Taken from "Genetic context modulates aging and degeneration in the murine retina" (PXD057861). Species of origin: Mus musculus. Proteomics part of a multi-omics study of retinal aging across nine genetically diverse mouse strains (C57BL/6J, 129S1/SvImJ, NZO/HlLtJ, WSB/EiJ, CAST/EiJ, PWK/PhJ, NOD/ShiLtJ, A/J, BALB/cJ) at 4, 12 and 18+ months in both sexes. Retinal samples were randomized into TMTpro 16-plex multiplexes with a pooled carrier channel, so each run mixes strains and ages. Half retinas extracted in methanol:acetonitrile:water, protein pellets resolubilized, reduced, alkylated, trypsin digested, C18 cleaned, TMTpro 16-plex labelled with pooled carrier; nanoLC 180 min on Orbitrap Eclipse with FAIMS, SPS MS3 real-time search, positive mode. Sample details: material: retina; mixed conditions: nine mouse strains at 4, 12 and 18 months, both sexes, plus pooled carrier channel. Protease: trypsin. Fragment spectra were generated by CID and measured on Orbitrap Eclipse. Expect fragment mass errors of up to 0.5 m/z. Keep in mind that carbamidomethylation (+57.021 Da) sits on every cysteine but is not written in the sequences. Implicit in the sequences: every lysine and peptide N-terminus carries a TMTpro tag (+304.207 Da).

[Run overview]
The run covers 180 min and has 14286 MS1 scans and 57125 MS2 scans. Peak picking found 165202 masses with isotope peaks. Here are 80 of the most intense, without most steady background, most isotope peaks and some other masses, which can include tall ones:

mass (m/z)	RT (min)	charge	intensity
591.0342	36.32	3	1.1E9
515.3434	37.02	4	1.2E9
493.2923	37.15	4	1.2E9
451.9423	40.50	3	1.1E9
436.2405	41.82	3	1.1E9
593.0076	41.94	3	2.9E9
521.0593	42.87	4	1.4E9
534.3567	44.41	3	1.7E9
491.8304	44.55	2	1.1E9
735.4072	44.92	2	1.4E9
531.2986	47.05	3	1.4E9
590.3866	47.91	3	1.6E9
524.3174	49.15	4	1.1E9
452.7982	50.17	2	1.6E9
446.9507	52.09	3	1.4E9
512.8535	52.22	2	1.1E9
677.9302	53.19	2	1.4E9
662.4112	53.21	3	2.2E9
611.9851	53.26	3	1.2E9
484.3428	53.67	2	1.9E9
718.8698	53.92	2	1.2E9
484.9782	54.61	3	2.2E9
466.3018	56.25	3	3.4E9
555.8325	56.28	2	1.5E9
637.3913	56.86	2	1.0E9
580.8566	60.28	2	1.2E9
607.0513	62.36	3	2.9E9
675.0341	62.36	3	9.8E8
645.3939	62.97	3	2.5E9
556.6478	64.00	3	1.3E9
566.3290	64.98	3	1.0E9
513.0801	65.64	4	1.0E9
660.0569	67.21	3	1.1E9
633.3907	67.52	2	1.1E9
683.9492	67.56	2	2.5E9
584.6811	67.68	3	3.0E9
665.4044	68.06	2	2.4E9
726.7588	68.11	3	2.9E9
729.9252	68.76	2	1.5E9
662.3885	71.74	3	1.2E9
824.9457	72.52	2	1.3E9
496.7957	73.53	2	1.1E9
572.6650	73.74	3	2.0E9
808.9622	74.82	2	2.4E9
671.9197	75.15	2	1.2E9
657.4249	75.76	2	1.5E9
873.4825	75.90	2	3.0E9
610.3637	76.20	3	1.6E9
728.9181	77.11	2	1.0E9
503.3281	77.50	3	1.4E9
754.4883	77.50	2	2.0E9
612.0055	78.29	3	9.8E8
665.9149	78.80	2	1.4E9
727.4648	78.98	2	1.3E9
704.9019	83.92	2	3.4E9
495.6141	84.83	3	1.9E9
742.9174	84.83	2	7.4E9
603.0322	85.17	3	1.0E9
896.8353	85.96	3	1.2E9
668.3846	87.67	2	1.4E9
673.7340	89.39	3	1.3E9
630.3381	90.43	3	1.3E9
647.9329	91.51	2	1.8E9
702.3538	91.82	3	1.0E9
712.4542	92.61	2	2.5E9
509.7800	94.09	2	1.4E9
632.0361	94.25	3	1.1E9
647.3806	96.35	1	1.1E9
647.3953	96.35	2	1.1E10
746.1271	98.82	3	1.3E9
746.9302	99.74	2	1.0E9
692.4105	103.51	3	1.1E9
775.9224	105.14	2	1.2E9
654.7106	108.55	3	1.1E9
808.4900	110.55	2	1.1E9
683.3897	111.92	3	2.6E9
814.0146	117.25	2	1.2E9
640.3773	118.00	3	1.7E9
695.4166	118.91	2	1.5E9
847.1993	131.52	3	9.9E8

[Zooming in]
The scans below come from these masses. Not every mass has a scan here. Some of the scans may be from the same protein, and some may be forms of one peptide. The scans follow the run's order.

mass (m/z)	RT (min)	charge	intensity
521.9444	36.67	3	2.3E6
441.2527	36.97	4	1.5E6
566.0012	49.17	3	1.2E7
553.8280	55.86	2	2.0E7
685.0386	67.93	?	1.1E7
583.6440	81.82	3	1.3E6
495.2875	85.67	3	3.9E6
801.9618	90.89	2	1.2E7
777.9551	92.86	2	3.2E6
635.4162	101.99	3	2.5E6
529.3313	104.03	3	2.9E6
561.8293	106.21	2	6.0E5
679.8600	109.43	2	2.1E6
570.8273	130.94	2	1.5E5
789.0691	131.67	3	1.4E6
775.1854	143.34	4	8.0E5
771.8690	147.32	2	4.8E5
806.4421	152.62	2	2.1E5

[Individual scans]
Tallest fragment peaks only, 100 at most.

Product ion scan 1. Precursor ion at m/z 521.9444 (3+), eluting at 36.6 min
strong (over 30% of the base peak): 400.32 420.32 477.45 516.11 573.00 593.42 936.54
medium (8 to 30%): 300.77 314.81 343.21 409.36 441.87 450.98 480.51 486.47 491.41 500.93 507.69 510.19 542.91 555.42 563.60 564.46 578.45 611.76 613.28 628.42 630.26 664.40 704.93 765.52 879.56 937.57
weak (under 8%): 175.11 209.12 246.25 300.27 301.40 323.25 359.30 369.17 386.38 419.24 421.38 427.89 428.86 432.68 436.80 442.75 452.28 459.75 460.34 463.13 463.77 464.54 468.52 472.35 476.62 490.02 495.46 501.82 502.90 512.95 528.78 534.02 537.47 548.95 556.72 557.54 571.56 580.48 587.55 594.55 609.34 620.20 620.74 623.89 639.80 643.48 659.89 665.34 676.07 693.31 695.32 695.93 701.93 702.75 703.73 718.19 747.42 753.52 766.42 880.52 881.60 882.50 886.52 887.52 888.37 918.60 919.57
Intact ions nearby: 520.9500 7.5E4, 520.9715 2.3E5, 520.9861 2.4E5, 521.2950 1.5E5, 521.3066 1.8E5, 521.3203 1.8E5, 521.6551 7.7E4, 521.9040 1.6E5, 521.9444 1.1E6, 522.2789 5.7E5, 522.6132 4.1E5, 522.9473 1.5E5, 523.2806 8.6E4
Plausible peptides:
1) DAHGNTALAYAR (confidence 99%)
Source protein: Arf-GAP with GTPase, ANK repeat and PH domain-containing protein 1 (Agap1, Q8BXK8)
Explained peaks: 409.36 is y3, 593.42 is y5, 664.40 is y6, 765.52 is y7, 879.56 is y8, 936.54 is y9, 537.47 is y10^2, 573.00 is y11^2, 420.32 is b1, 491.41 is b2, 628.42 is b3, 314.81 is b3^2, 343.21 is b4^2, 400.32 is b5^2, 450.98 is b6^2, 486.47 is b7^2, 542.91 is b8^2, 578.45 is b9^2, 659.89 is b10^2, 441.87 is b6-H2O^2, 477.45 is b7-H2O^2, 516.11 is prec-H2O^3, 421.38 is b1 13C, 594.55 is y5 13C, 665.34 is y6 13C, 766.42 is y7 13C, 880.52 is y8 13C, 937.57 is y9 13C

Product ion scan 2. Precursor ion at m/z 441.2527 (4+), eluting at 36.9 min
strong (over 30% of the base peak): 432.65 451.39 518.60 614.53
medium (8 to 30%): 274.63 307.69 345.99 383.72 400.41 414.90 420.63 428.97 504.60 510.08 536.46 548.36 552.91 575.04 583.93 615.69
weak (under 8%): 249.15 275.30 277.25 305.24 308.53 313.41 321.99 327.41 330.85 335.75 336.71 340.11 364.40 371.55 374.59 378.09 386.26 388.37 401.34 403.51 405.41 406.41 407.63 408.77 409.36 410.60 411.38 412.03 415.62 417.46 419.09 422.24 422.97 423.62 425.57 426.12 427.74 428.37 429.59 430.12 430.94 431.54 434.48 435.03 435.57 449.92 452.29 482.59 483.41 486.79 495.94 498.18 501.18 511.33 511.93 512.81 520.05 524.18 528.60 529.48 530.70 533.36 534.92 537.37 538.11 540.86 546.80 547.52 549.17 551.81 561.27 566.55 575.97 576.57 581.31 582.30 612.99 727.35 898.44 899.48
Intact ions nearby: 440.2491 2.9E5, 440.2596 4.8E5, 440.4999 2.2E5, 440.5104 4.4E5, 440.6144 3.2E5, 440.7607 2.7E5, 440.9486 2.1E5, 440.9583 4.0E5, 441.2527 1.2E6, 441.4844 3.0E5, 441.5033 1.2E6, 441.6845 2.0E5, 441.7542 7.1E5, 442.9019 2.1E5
Plausible peptides:
1) NNHEVHIYK (confidence 99%)
Source protein: Actin-related protein 2/3 complex subunit 1A (Arpc1a, Q9R0Q6)
Explained peaks: 451.39 is y1, 614.53 is y2, 307.69 is y2^2, 432.65 is y4^2, 533.36 is b2, 400.41 is b4^2, 898.44 is b5, 518.60 is b6^2, 345.99 is b6^3, 575.04 is b7^2, 383.72 is b7^3, 452.29 is y1 13C

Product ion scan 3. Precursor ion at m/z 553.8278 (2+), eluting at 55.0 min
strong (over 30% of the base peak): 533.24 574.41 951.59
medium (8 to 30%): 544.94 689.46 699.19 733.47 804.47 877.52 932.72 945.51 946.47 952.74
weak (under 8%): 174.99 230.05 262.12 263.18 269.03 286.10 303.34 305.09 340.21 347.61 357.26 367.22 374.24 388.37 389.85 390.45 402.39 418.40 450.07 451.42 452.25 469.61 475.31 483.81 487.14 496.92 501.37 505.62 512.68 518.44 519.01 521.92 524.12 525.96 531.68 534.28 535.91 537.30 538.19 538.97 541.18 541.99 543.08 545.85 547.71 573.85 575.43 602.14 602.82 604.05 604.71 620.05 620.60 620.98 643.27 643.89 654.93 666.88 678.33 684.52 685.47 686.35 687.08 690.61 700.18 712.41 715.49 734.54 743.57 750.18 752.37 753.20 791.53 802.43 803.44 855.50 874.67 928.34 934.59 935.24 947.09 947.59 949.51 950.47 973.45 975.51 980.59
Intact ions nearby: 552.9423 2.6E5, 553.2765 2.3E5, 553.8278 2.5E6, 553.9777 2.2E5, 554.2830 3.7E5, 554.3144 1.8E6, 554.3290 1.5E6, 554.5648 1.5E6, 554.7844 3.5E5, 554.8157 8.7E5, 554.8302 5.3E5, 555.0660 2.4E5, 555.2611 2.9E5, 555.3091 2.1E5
Plausible peptides:
1) LDSLQAR (confidence 70%)
2) LDSLAQR (confidence 15%)
These differ by one swap of neighbours.
Source protein: Microtubule-actin cross-linking factor 1, isoforms 6/7 (Macf1, Q69ZZ9), if the peptide is right
Explained peaks under the best match: 574.41 is y5, 689.46 is y6, 418.40 is b1, 533.24 is b2, 733.47 is b4, 932.72 is b6, 715.49 is b4-H2O, 544.94 is prec-H2O^2, 534.28 is b2 13C, 575.43 is y5 13C, 690.61 is y6 13C, 734.54 is b4 13C

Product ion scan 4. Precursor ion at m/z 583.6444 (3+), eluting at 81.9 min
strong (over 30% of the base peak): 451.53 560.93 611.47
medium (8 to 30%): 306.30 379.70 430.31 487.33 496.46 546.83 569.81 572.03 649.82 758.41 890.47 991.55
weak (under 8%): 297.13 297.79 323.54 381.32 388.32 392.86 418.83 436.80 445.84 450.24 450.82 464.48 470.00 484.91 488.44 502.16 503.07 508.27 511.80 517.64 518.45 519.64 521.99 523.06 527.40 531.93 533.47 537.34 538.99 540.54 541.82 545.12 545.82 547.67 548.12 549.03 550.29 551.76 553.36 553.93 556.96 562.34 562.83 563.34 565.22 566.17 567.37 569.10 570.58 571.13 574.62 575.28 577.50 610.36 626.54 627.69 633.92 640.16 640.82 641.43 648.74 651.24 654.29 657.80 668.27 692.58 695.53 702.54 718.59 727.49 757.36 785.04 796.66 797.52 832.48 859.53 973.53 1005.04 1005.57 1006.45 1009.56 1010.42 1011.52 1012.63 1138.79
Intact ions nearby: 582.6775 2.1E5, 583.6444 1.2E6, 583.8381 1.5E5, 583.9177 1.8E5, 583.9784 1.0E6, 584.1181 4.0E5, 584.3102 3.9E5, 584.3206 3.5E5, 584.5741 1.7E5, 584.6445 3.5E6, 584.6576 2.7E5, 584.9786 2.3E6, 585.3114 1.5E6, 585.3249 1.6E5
Plausible peptides:
1) SSFTYTFCK (confidence 99%)
Source protein: IQ motif and SEC7 domain-containing protein 3 (Iqsec3, Q3TES0)
Explained peaks: 451.53 is y1, 611.47 is y2, 306.30 is y2^2, 758.41 is y3, 379.70 is y3^2, 859.53 is y4, 430.31 is y4^2, 511.80 is y5^2, 727.49 is b4, 890.47 is b5, 445.84 is b5^2, 991.55 is b6, 496.46 is b6^2, 1138.79 is b7, 569.81 is b7^2, 649.82 is b8^2, 487.33 is b6-H2O^2, 560.93 is b7-H2O^2

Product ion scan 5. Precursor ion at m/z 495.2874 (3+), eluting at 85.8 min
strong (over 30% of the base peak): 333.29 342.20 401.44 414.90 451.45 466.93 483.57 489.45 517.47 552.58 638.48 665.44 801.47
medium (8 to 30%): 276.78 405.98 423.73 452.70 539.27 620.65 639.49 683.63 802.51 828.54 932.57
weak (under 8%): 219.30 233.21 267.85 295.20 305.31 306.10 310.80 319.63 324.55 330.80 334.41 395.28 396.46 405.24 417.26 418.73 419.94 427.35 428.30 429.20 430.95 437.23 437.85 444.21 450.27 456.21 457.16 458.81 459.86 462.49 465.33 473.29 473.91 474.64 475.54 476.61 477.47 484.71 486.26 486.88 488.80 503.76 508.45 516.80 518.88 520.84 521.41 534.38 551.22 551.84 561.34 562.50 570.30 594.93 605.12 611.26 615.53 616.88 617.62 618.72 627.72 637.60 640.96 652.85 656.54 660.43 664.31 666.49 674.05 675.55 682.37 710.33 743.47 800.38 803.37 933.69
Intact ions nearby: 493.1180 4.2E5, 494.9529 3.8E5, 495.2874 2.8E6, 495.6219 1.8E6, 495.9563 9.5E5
Plausible peptides:
1) FSVYMTK (confidence 99%)
Source protein: Aspartate aminotransferase, mitochondrial (Got2, P05202)
Explained peaks: 451.45 is y1, 552.58 is y2, 276.78 is y2^2, 683.63 is y3, 423.73 is y4^2, 539.27 is b2, 638.48 is b3, 801.47 is b4, 401.44 is b4^2, 932.57 is b5, 466.93 is b5^2, 828.54 is y4-H2O, 521.41 is b2-H2O, 620.65 is b3-H2O, 489.45 is prec-H2O^3, 639.49 is b3 13C, 802.51 is b4 13C, 933.69 is b5 13C

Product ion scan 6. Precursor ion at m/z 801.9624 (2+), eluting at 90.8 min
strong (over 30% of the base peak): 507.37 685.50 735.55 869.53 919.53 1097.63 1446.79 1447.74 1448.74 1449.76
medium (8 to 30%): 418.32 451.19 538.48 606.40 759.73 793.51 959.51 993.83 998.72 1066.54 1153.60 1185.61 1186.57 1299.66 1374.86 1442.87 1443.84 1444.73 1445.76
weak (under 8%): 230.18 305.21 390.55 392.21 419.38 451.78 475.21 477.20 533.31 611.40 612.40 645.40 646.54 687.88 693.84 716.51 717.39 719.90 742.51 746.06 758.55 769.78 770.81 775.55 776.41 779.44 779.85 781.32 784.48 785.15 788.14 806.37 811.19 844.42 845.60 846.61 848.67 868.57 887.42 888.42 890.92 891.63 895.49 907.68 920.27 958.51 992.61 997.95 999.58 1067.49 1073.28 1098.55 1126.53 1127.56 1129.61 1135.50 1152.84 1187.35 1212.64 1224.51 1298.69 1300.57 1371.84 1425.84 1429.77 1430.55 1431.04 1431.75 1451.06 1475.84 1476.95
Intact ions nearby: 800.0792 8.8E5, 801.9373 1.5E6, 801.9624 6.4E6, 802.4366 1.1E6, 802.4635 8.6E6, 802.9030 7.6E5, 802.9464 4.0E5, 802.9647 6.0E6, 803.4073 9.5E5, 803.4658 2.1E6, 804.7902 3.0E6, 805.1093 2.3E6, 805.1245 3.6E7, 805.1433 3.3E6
Plausible peptides:
1) IGGLAEFCK (confidence 85%)
Source protein: Aspartate aminotransferase, mitochondrial (Got2, P05202)
Explained peaks: 451.19 is y1, 611.40 is y2, 758.55 is y3, 887.42 is y4, 958.51 is y5, 1185.61 is y8, 418.32 is b1, 475.21 is b2, 645.40 is b4, 716.51 is b5, 845.60 is b6, 992.61 is b7, 419.38 is b1 13C, 717.39 is b5 13C

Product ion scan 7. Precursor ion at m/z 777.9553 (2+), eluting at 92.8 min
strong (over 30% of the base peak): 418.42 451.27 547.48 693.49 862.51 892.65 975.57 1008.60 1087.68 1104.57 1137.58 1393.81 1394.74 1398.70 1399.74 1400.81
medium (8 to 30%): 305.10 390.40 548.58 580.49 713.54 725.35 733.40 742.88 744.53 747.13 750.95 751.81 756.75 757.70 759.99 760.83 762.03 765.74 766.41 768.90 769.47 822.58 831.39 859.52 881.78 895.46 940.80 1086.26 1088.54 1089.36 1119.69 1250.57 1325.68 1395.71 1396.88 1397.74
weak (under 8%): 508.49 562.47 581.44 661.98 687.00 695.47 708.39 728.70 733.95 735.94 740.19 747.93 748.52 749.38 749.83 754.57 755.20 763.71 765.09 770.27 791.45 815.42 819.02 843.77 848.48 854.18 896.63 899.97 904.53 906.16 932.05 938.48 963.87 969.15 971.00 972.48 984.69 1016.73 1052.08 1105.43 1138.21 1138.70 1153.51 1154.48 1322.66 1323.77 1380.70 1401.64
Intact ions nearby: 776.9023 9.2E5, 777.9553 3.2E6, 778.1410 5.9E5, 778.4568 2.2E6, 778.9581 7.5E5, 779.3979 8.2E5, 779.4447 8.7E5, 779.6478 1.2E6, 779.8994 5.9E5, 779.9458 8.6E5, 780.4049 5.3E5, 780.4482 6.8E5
Plausible peptides:
1) IEWELEK (confidence 99%)
Source protein: IQ motif and SEC7 domain-containing protein 3 (Iqsec3, Q3TES0)
Explained peaks: 451.27 is y1, 580.49 is y2, 693.49 is y3, 822.58 is y4, 1008.60 is y5, 1137.58 is y6, 418.42 is b1, 547.48 is b2, 733.40 is b3, 862.51 is b4, 975.57 is b5, 1104.57 is b6, 562.47 is y2-H2O, 1119.69 is y6-H2O, 390.40 is a1, 768.90 is prec-H2O^2, 581.44 is y2 13C, 1105.43 is b6 13C

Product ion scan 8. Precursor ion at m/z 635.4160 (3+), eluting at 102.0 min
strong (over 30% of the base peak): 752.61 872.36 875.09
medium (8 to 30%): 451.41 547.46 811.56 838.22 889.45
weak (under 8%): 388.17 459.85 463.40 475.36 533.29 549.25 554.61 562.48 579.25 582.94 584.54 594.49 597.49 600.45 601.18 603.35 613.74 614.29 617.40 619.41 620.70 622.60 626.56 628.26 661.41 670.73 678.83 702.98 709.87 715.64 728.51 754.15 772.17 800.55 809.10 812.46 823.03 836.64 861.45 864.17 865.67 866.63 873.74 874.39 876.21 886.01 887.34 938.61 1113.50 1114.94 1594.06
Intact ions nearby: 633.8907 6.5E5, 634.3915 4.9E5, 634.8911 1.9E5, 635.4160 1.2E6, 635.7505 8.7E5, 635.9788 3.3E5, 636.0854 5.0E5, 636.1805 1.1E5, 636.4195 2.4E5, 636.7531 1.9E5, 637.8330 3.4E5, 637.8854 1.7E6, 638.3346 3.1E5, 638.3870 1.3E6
Plausible peptides:
1) GIWKPTLVILR (confidence 99%)
Source protein: Actin-related protein 2/3 complex subunit 1A (Arpc1a, Q9R0Q6)
Explained peaks: 811.56 is y7, 622.60 is y8^2, 715.64 is y9^2, 475.36 is b2, 547.46 is b4^2, 702.98 is b7^2, 752.61 is b8^2, 809.10 is b9^2, 865.67 is b10^2, 812.46 is y7 13C

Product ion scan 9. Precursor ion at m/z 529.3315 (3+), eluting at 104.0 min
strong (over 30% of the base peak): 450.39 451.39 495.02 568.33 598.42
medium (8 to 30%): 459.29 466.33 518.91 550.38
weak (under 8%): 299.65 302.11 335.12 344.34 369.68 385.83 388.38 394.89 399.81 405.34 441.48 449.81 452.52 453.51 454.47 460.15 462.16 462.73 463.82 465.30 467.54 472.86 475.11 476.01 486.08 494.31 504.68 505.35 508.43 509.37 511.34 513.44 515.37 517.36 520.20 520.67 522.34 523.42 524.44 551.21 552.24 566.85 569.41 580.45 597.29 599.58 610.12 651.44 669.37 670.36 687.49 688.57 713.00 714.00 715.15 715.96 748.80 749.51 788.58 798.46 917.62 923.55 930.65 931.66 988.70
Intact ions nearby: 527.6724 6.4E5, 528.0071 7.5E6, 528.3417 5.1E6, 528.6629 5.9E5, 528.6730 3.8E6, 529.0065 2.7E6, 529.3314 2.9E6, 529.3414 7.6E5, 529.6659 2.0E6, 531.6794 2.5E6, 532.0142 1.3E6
Plausible peptides:
1) ILGVTEAFK (confidence 99%)
Source protein: Aspartate aminotransferase, mitochondrial (Got2, P05202)
Explained peaks: 451.39 is y1, 598.42 is y2, 669.37 is y3, 798.46 is y4, 399.81 is y4^2, 450.39 is y5^2, 687.49 is b4, 788.58 is b5, 394.89 is b5^2, 917.62 is b6, 459.29 is b6^2, 988.70 is b7, 495.02 is b7^2, 568.33 is b8^2, 385.83 is b5-H2O^2, 452.52 is y1 13C, 599.58 is y2 13C, 670.36 is y3 13C, 688.57 is b4 13C

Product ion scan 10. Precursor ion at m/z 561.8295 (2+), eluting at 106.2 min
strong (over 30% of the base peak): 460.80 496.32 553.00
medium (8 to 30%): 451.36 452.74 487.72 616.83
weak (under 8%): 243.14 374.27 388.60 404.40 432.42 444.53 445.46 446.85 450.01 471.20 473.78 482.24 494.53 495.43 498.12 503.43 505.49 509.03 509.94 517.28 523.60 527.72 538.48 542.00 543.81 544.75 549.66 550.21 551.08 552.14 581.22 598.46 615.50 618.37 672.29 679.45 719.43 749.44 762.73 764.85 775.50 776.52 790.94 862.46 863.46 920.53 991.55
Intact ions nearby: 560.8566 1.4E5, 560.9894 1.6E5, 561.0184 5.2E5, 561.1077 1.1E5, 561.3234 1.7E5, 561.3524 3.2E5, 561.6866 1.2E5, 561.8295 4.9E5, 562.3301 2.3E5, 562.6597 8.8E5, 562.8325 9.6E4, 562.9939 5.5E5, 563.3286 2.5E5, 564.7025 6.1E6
Plausible peptides:
1) VTLMNGAL (confidence 99%)
Source protein: Sodium- and chloride-dependent taurine transporter (Slc6a6, O35316)
Explained peaks: 374.27 is y4, 404.40 is b1, 505.49 is b2, 749.44 is b4, 863.46 is b5, 920.53 is b6, 553.00 is prec-H2O^2

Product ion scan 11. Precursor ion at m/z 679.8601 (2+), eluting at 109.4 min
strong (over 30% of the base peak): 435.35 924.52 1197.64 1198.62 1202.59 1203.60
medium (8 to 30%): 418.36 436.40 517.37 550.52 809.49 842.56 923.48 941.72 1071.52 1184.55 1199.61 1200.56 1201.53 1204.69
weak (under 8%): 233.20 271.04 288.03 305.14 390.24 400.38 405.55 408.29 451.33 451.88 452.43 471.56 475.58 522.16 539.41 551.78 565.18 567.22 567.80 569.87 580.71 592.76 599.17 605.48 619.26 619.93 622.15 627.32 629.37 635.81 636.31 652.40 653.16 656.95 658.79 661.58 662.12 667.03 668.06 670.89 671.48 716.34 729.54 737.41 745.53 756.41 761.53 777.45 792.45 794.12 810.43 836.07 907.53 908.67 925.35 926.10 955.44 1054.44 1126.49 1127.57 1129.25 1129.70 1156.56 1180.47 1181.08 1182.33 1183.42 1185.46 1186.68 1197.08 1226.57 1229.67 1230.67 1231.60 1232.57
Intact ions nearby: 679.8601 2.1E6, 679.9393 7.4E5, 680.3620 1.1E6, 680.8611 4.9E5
Plausible peptides:
1) MMLEDFIR (confidence 99%)
Source protein: IQ motif and SEC7 domain-containing protein 3 (Iqsec3, Q3TES0)
Explained peaks: 435.35 is y3, 550.52 is y4, 792.45 is y6, 923.48 is y7, 567.22 is b2, 809.49 is b4, 924.52 is b5, 1071.52 is b6, 1184.55 is b7, 418.36 is y3-NH3, 408.29 is a1, 652.40 is a3, 670.89 is prec-H2O^2, 810.43 is b4 13C, 925.35 is b5 13C, 1185.46 is b7 13C

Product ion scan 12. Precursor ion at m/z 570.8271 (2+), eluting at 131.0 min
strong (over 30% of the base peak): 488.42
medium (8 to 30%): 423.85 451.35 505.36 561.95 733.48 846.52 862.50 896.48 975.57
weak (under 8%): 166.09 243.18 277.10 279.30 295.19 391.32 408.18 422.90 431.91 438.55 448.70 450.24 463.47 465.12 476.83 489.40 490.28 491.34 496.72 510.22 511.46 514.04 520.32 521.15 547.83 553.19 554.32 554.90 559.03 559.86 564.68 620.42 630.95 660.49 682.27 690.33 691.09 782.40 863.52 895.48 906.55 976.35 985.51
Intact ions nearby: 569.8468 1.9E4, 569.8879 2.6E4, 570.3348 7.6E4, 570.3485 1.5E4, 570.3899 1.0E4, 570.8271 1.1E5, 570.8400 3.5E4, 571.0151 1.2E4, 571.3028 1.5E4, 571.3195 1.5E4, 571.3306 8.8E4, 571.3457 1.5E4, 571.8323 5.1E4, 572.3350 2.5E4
Plausible peptides:
1) DTVLLEF (confidence 98%)
Source protein: Protein disulfide-isomerase A4 (Pdia4, P08003)
Explained peaks: 295.19 is y2, 733.48 is b4, 846.52 is b5, 975.57 is b6, 277.10 is y2-H2O, 561.95 is prec-H2O^2

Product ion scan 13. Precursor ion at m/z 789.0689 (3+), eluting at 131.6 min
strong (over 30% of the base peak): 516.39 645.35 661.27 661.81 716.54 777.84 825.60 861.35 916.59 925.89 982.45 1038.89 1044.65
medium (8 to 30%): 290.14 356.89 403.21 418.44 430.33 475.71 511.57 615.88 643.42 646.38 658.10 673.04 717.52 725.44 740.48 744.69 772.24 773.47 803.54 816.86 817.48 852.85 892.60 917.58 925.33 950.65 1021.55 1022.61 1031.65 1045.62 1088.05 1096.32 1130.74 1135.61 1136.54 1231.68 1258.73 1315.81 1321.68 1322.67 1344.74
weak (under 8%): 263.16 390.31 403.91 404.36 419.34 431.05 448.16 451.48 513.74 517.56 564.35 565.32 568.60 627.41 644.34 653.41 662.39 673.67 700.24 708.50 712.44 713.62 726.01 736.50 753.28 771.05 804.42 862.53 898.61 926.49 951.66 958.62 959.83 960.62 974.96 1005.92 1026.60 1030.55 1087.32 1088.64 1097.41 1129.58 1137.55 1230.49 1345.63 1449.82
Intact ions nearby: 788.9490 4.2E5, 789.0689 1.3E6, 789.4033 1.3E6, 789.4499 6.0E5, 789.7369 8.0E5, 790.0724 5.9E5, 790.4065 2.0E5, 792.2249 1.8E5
Plausible peptides:
1) LGPACFANWQEAAELLDR (confidence 99%)
Source protein: Nucleoredoxin-like protein 1 (Nxnl1, Q8VC33)
Explained peaks: 290.14 is y2, 403.21 is y3, 516.39 is y4, 645.35 is y5, 716.54 is y6, 916.59 is y8, 1044.65 is y9, 615.88 is y10^2, 1344.74 is y11, 673.04 is y11^2, 708.50 is y12^2, 418.44 is b1, 643.42 is b4, 803.54 is b5, 950.65 is b6, 1021.55 is b7, 1135.61 is b8, 1321.68 is b9, 661.27 is b9^2, 1449.82 is b10, 725.44 is b10^2, 825.60 is b12^2, 861.35 is b13^2, 925.89 is b14^2, 982.45 is b15^2, 1038.89 is b16^2, 1096.32 is b17^2, 627.41 is y5-H2O, 1026.60 is y9-H2O, 390.31 is a1, 419.34 is b1 13C, 517.56 is y4 13C, 644.34 is b4 13C, 646.38 is y5 13C, 804.42 is b5 13C, 917.58 is y8 13C, 951.66 is b6 13C, 1022.61 is b7 13C, 1045.62 is y9 13C, 1322.67 is b9 13C, 1345.63 is y11 13C

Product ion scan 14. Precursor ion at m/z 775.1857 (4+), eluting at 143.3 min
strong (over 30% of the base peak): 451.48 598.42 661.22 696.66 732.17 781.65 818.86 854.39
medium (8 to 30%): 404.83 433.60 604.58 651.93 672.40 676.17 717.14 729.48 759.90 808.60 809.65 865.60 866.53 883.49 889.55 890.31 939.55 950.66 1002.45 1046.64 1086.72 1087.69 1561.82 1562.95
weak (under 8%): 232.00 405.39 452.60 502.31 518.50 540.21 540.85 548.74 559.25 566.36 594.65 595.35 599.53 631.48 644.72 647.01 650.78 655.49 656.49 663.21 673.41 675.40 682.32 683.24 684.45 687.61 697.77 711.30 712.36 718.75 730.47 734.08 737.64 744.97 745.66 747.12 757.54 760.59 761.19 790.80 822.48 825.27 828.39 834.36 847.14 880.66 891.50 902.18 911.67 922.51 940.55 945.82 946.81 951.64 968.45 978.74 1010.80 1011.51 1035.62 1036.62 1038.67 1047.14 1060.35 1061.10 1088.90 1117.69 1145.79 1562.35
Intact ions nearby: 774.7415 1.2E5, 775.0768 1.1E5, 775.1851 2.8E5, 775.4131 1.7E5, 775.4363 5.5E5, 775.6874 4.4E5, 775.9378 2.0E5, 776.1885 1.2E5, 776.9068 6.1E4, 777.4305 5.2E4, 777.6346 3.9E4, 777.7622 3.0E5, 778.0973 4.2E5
Plausible peptides:
1) QEIFQEQLAAVPEFQGLGPLFK (confidence 99%)
Source protein: Coatomer subunit gamma-1 (Copg1, Q9QZE5)
Explained peaks: 451.48 is y1, 598.42 is y2, 808.60 is y4, 404.83 is y4^2, 865.60 is y5, 978.74 is y6, 1035.62 is y7, 818.86 is y12^2, 854.39 is y13^2, 889.55 is y14^2, 675.40 is b3, 822.48 is b4, 950.66 is b5, 604.58 is b7^2, 661.22 is b8^2, 696.66 is b9^2, 732.17 is b10^2, 1561.82 is b11, 781.65 is b11^2, 759.90 is y11-H2O^2, 433.60 is y5^2 or b1, 452.60 is y1 13C, 599.53 is y2 13C, 809.65 is y4 13C, 866.53 is y5 13C, 951.64 is b5 13C, 1036.62 is y7 13C

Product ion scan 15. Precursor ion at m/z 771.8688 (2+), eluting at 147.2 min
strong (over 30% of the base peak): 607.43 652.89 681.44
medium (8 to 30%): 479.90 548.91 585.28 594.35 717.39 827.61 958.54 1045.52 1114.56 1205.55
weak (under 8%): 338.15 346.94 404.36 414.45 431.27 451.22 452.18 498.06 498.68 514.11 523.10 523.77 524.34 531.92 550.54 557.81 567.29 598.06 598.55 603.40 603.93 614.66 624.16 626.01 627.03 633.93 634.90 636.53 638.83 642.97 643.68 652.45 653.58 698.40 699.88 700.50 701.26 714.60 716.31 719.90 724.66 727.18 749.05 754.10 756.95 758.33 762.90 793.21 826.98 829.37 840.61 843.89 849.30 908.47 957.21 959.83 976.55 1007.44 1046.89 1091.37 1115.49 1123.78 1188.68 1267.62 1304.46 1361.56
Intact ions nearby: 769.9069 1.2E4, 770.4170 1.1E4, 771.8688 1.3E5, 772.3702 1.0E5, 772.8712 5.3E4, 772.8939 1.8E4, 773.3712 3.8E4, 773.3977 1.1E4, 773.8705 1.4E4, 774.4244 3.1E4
Plausible peptides:
1) FDFLMSCVGY (confidence 99%)
Source protein: Sodium- and chloride-dependent GABA transporter 1 (Slc6a1, P31648)
Explained peaks: 338.15 is y3, 585.28 is y5, 716.31 is y6, 829.37 is y7, 827.61 is b4, 958.54 is b5, 1045.52 is b6, 1205.55 is b7, 1361.56 is b9, 762.90 is prec-H2O^2

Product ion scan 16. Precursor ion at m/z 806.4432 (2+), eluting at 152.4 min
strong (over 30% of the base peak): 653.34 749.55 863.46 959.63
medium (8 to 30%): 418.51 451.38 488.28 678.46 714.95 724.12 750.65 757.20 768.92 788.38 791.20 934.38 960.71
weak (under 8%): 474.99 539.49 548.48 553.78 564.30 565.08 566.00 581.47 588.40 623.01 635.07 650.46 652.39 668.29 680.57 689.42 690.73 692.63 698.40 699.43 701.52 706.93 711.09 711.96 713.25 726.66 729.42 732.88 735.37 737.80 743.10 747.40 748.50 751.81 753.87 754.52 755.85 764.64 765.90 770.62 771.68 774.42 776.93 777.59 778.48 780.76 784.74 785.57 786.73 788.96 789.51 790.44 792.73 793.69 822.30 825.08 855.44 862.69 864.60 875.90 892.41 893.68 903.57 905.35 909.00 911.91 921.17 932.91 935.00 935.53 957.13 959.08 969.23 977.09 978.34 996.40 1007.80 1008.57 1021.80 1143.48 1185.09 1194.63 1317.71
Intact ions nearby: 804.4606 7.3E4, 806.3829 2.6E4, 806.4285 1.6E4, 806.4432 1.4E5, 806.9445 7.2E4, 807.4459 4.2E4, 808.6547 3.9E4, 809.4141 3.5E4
Plausible peptides:
1) LFLAPLPCTEF (confidence 99%)
Source protein: Arf-GAP with GTPase, ANK repeat and PH domain-containing protein 1 (Agap1, Q8BXK8)
Explained peaks: 653.34 is y5, 863.46 is y7, 934.38 is y8, 1194.63 is y10, 418.51 is b1, 678.46 is b3, 749.55 is b4, 959.63 is b6, 1317.71 is b9, 750.65 is b4 13C, 864.60 is y7 13C, 960.71 is b6 13C

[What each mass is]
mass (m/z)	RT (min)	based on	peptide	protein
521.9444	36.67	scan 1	DAHGNTALAYAR	Agap1
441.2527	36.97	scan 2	NNHEVHIYK	Arpc1a
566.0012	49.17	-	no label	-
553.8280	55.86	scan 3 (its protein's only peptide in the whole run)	LDSLQAR (uncertain)	Macf1, if the peptide is right (rests on one peptide)
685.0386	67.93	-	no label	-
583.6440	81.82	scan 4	SSFTYTFCK	Iqsec3
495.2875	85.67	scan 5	FSVYMTK	Got2
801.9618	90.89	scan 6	IGGLAEFCK	Got2
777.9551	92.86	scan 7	IEWELEK	Iqsec3
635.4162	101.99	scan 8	GIWKPTLVILR	Arpc1a
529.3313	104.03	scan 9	ILGVTEAFK	Got2
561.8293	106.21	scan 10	VTLMNGAL	Slc6a6
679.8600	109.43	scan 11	MMLEDFIR	Iqsec3
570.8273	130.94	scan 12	DTVLLEF	Pdia4
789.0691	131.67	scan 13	LGPACFANWQEAAELLDR	Nxnl1
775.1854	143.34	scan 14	QEIFQEQLAAVPEFQGLGPLFK	Copg1
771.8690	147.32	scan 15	FDFLMSCVGY	Slc6a1
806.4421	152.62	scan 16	LFLAPLPCTEF	Agap1

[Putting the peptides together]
- Scans 1 and 16: 2 peptides of Arf-GAP with GTPase, ANK repeat and PH domain-containing protein 1 (Agap1, Q8BXK8). These scans cover residues 720-730 and 799-810 of its 857 residues.
- Scans 2 and 8: 2 peptides of Actin-related protein 2/3 complex subunit 1A (Arpc1a, Q9R0Q6). These scans cover residues 28-36 and 84-94 of its 370 residues.
- Scans 4, 7 and 11: 3 peptides of IQ motif and SEC7 domain-containing protein 3 (Iqsec3, Q3TES0). These scans cover residues 808-815, 917-925 and 993-999 of its 1195 residues.
- Scans 5, 6 and 9: 3 peptides of Aspartate aminotransferase, mitochondrial (Got2, P05202). These scans cover residues 44-52, 99-107 and 398-404 of its 430 residues.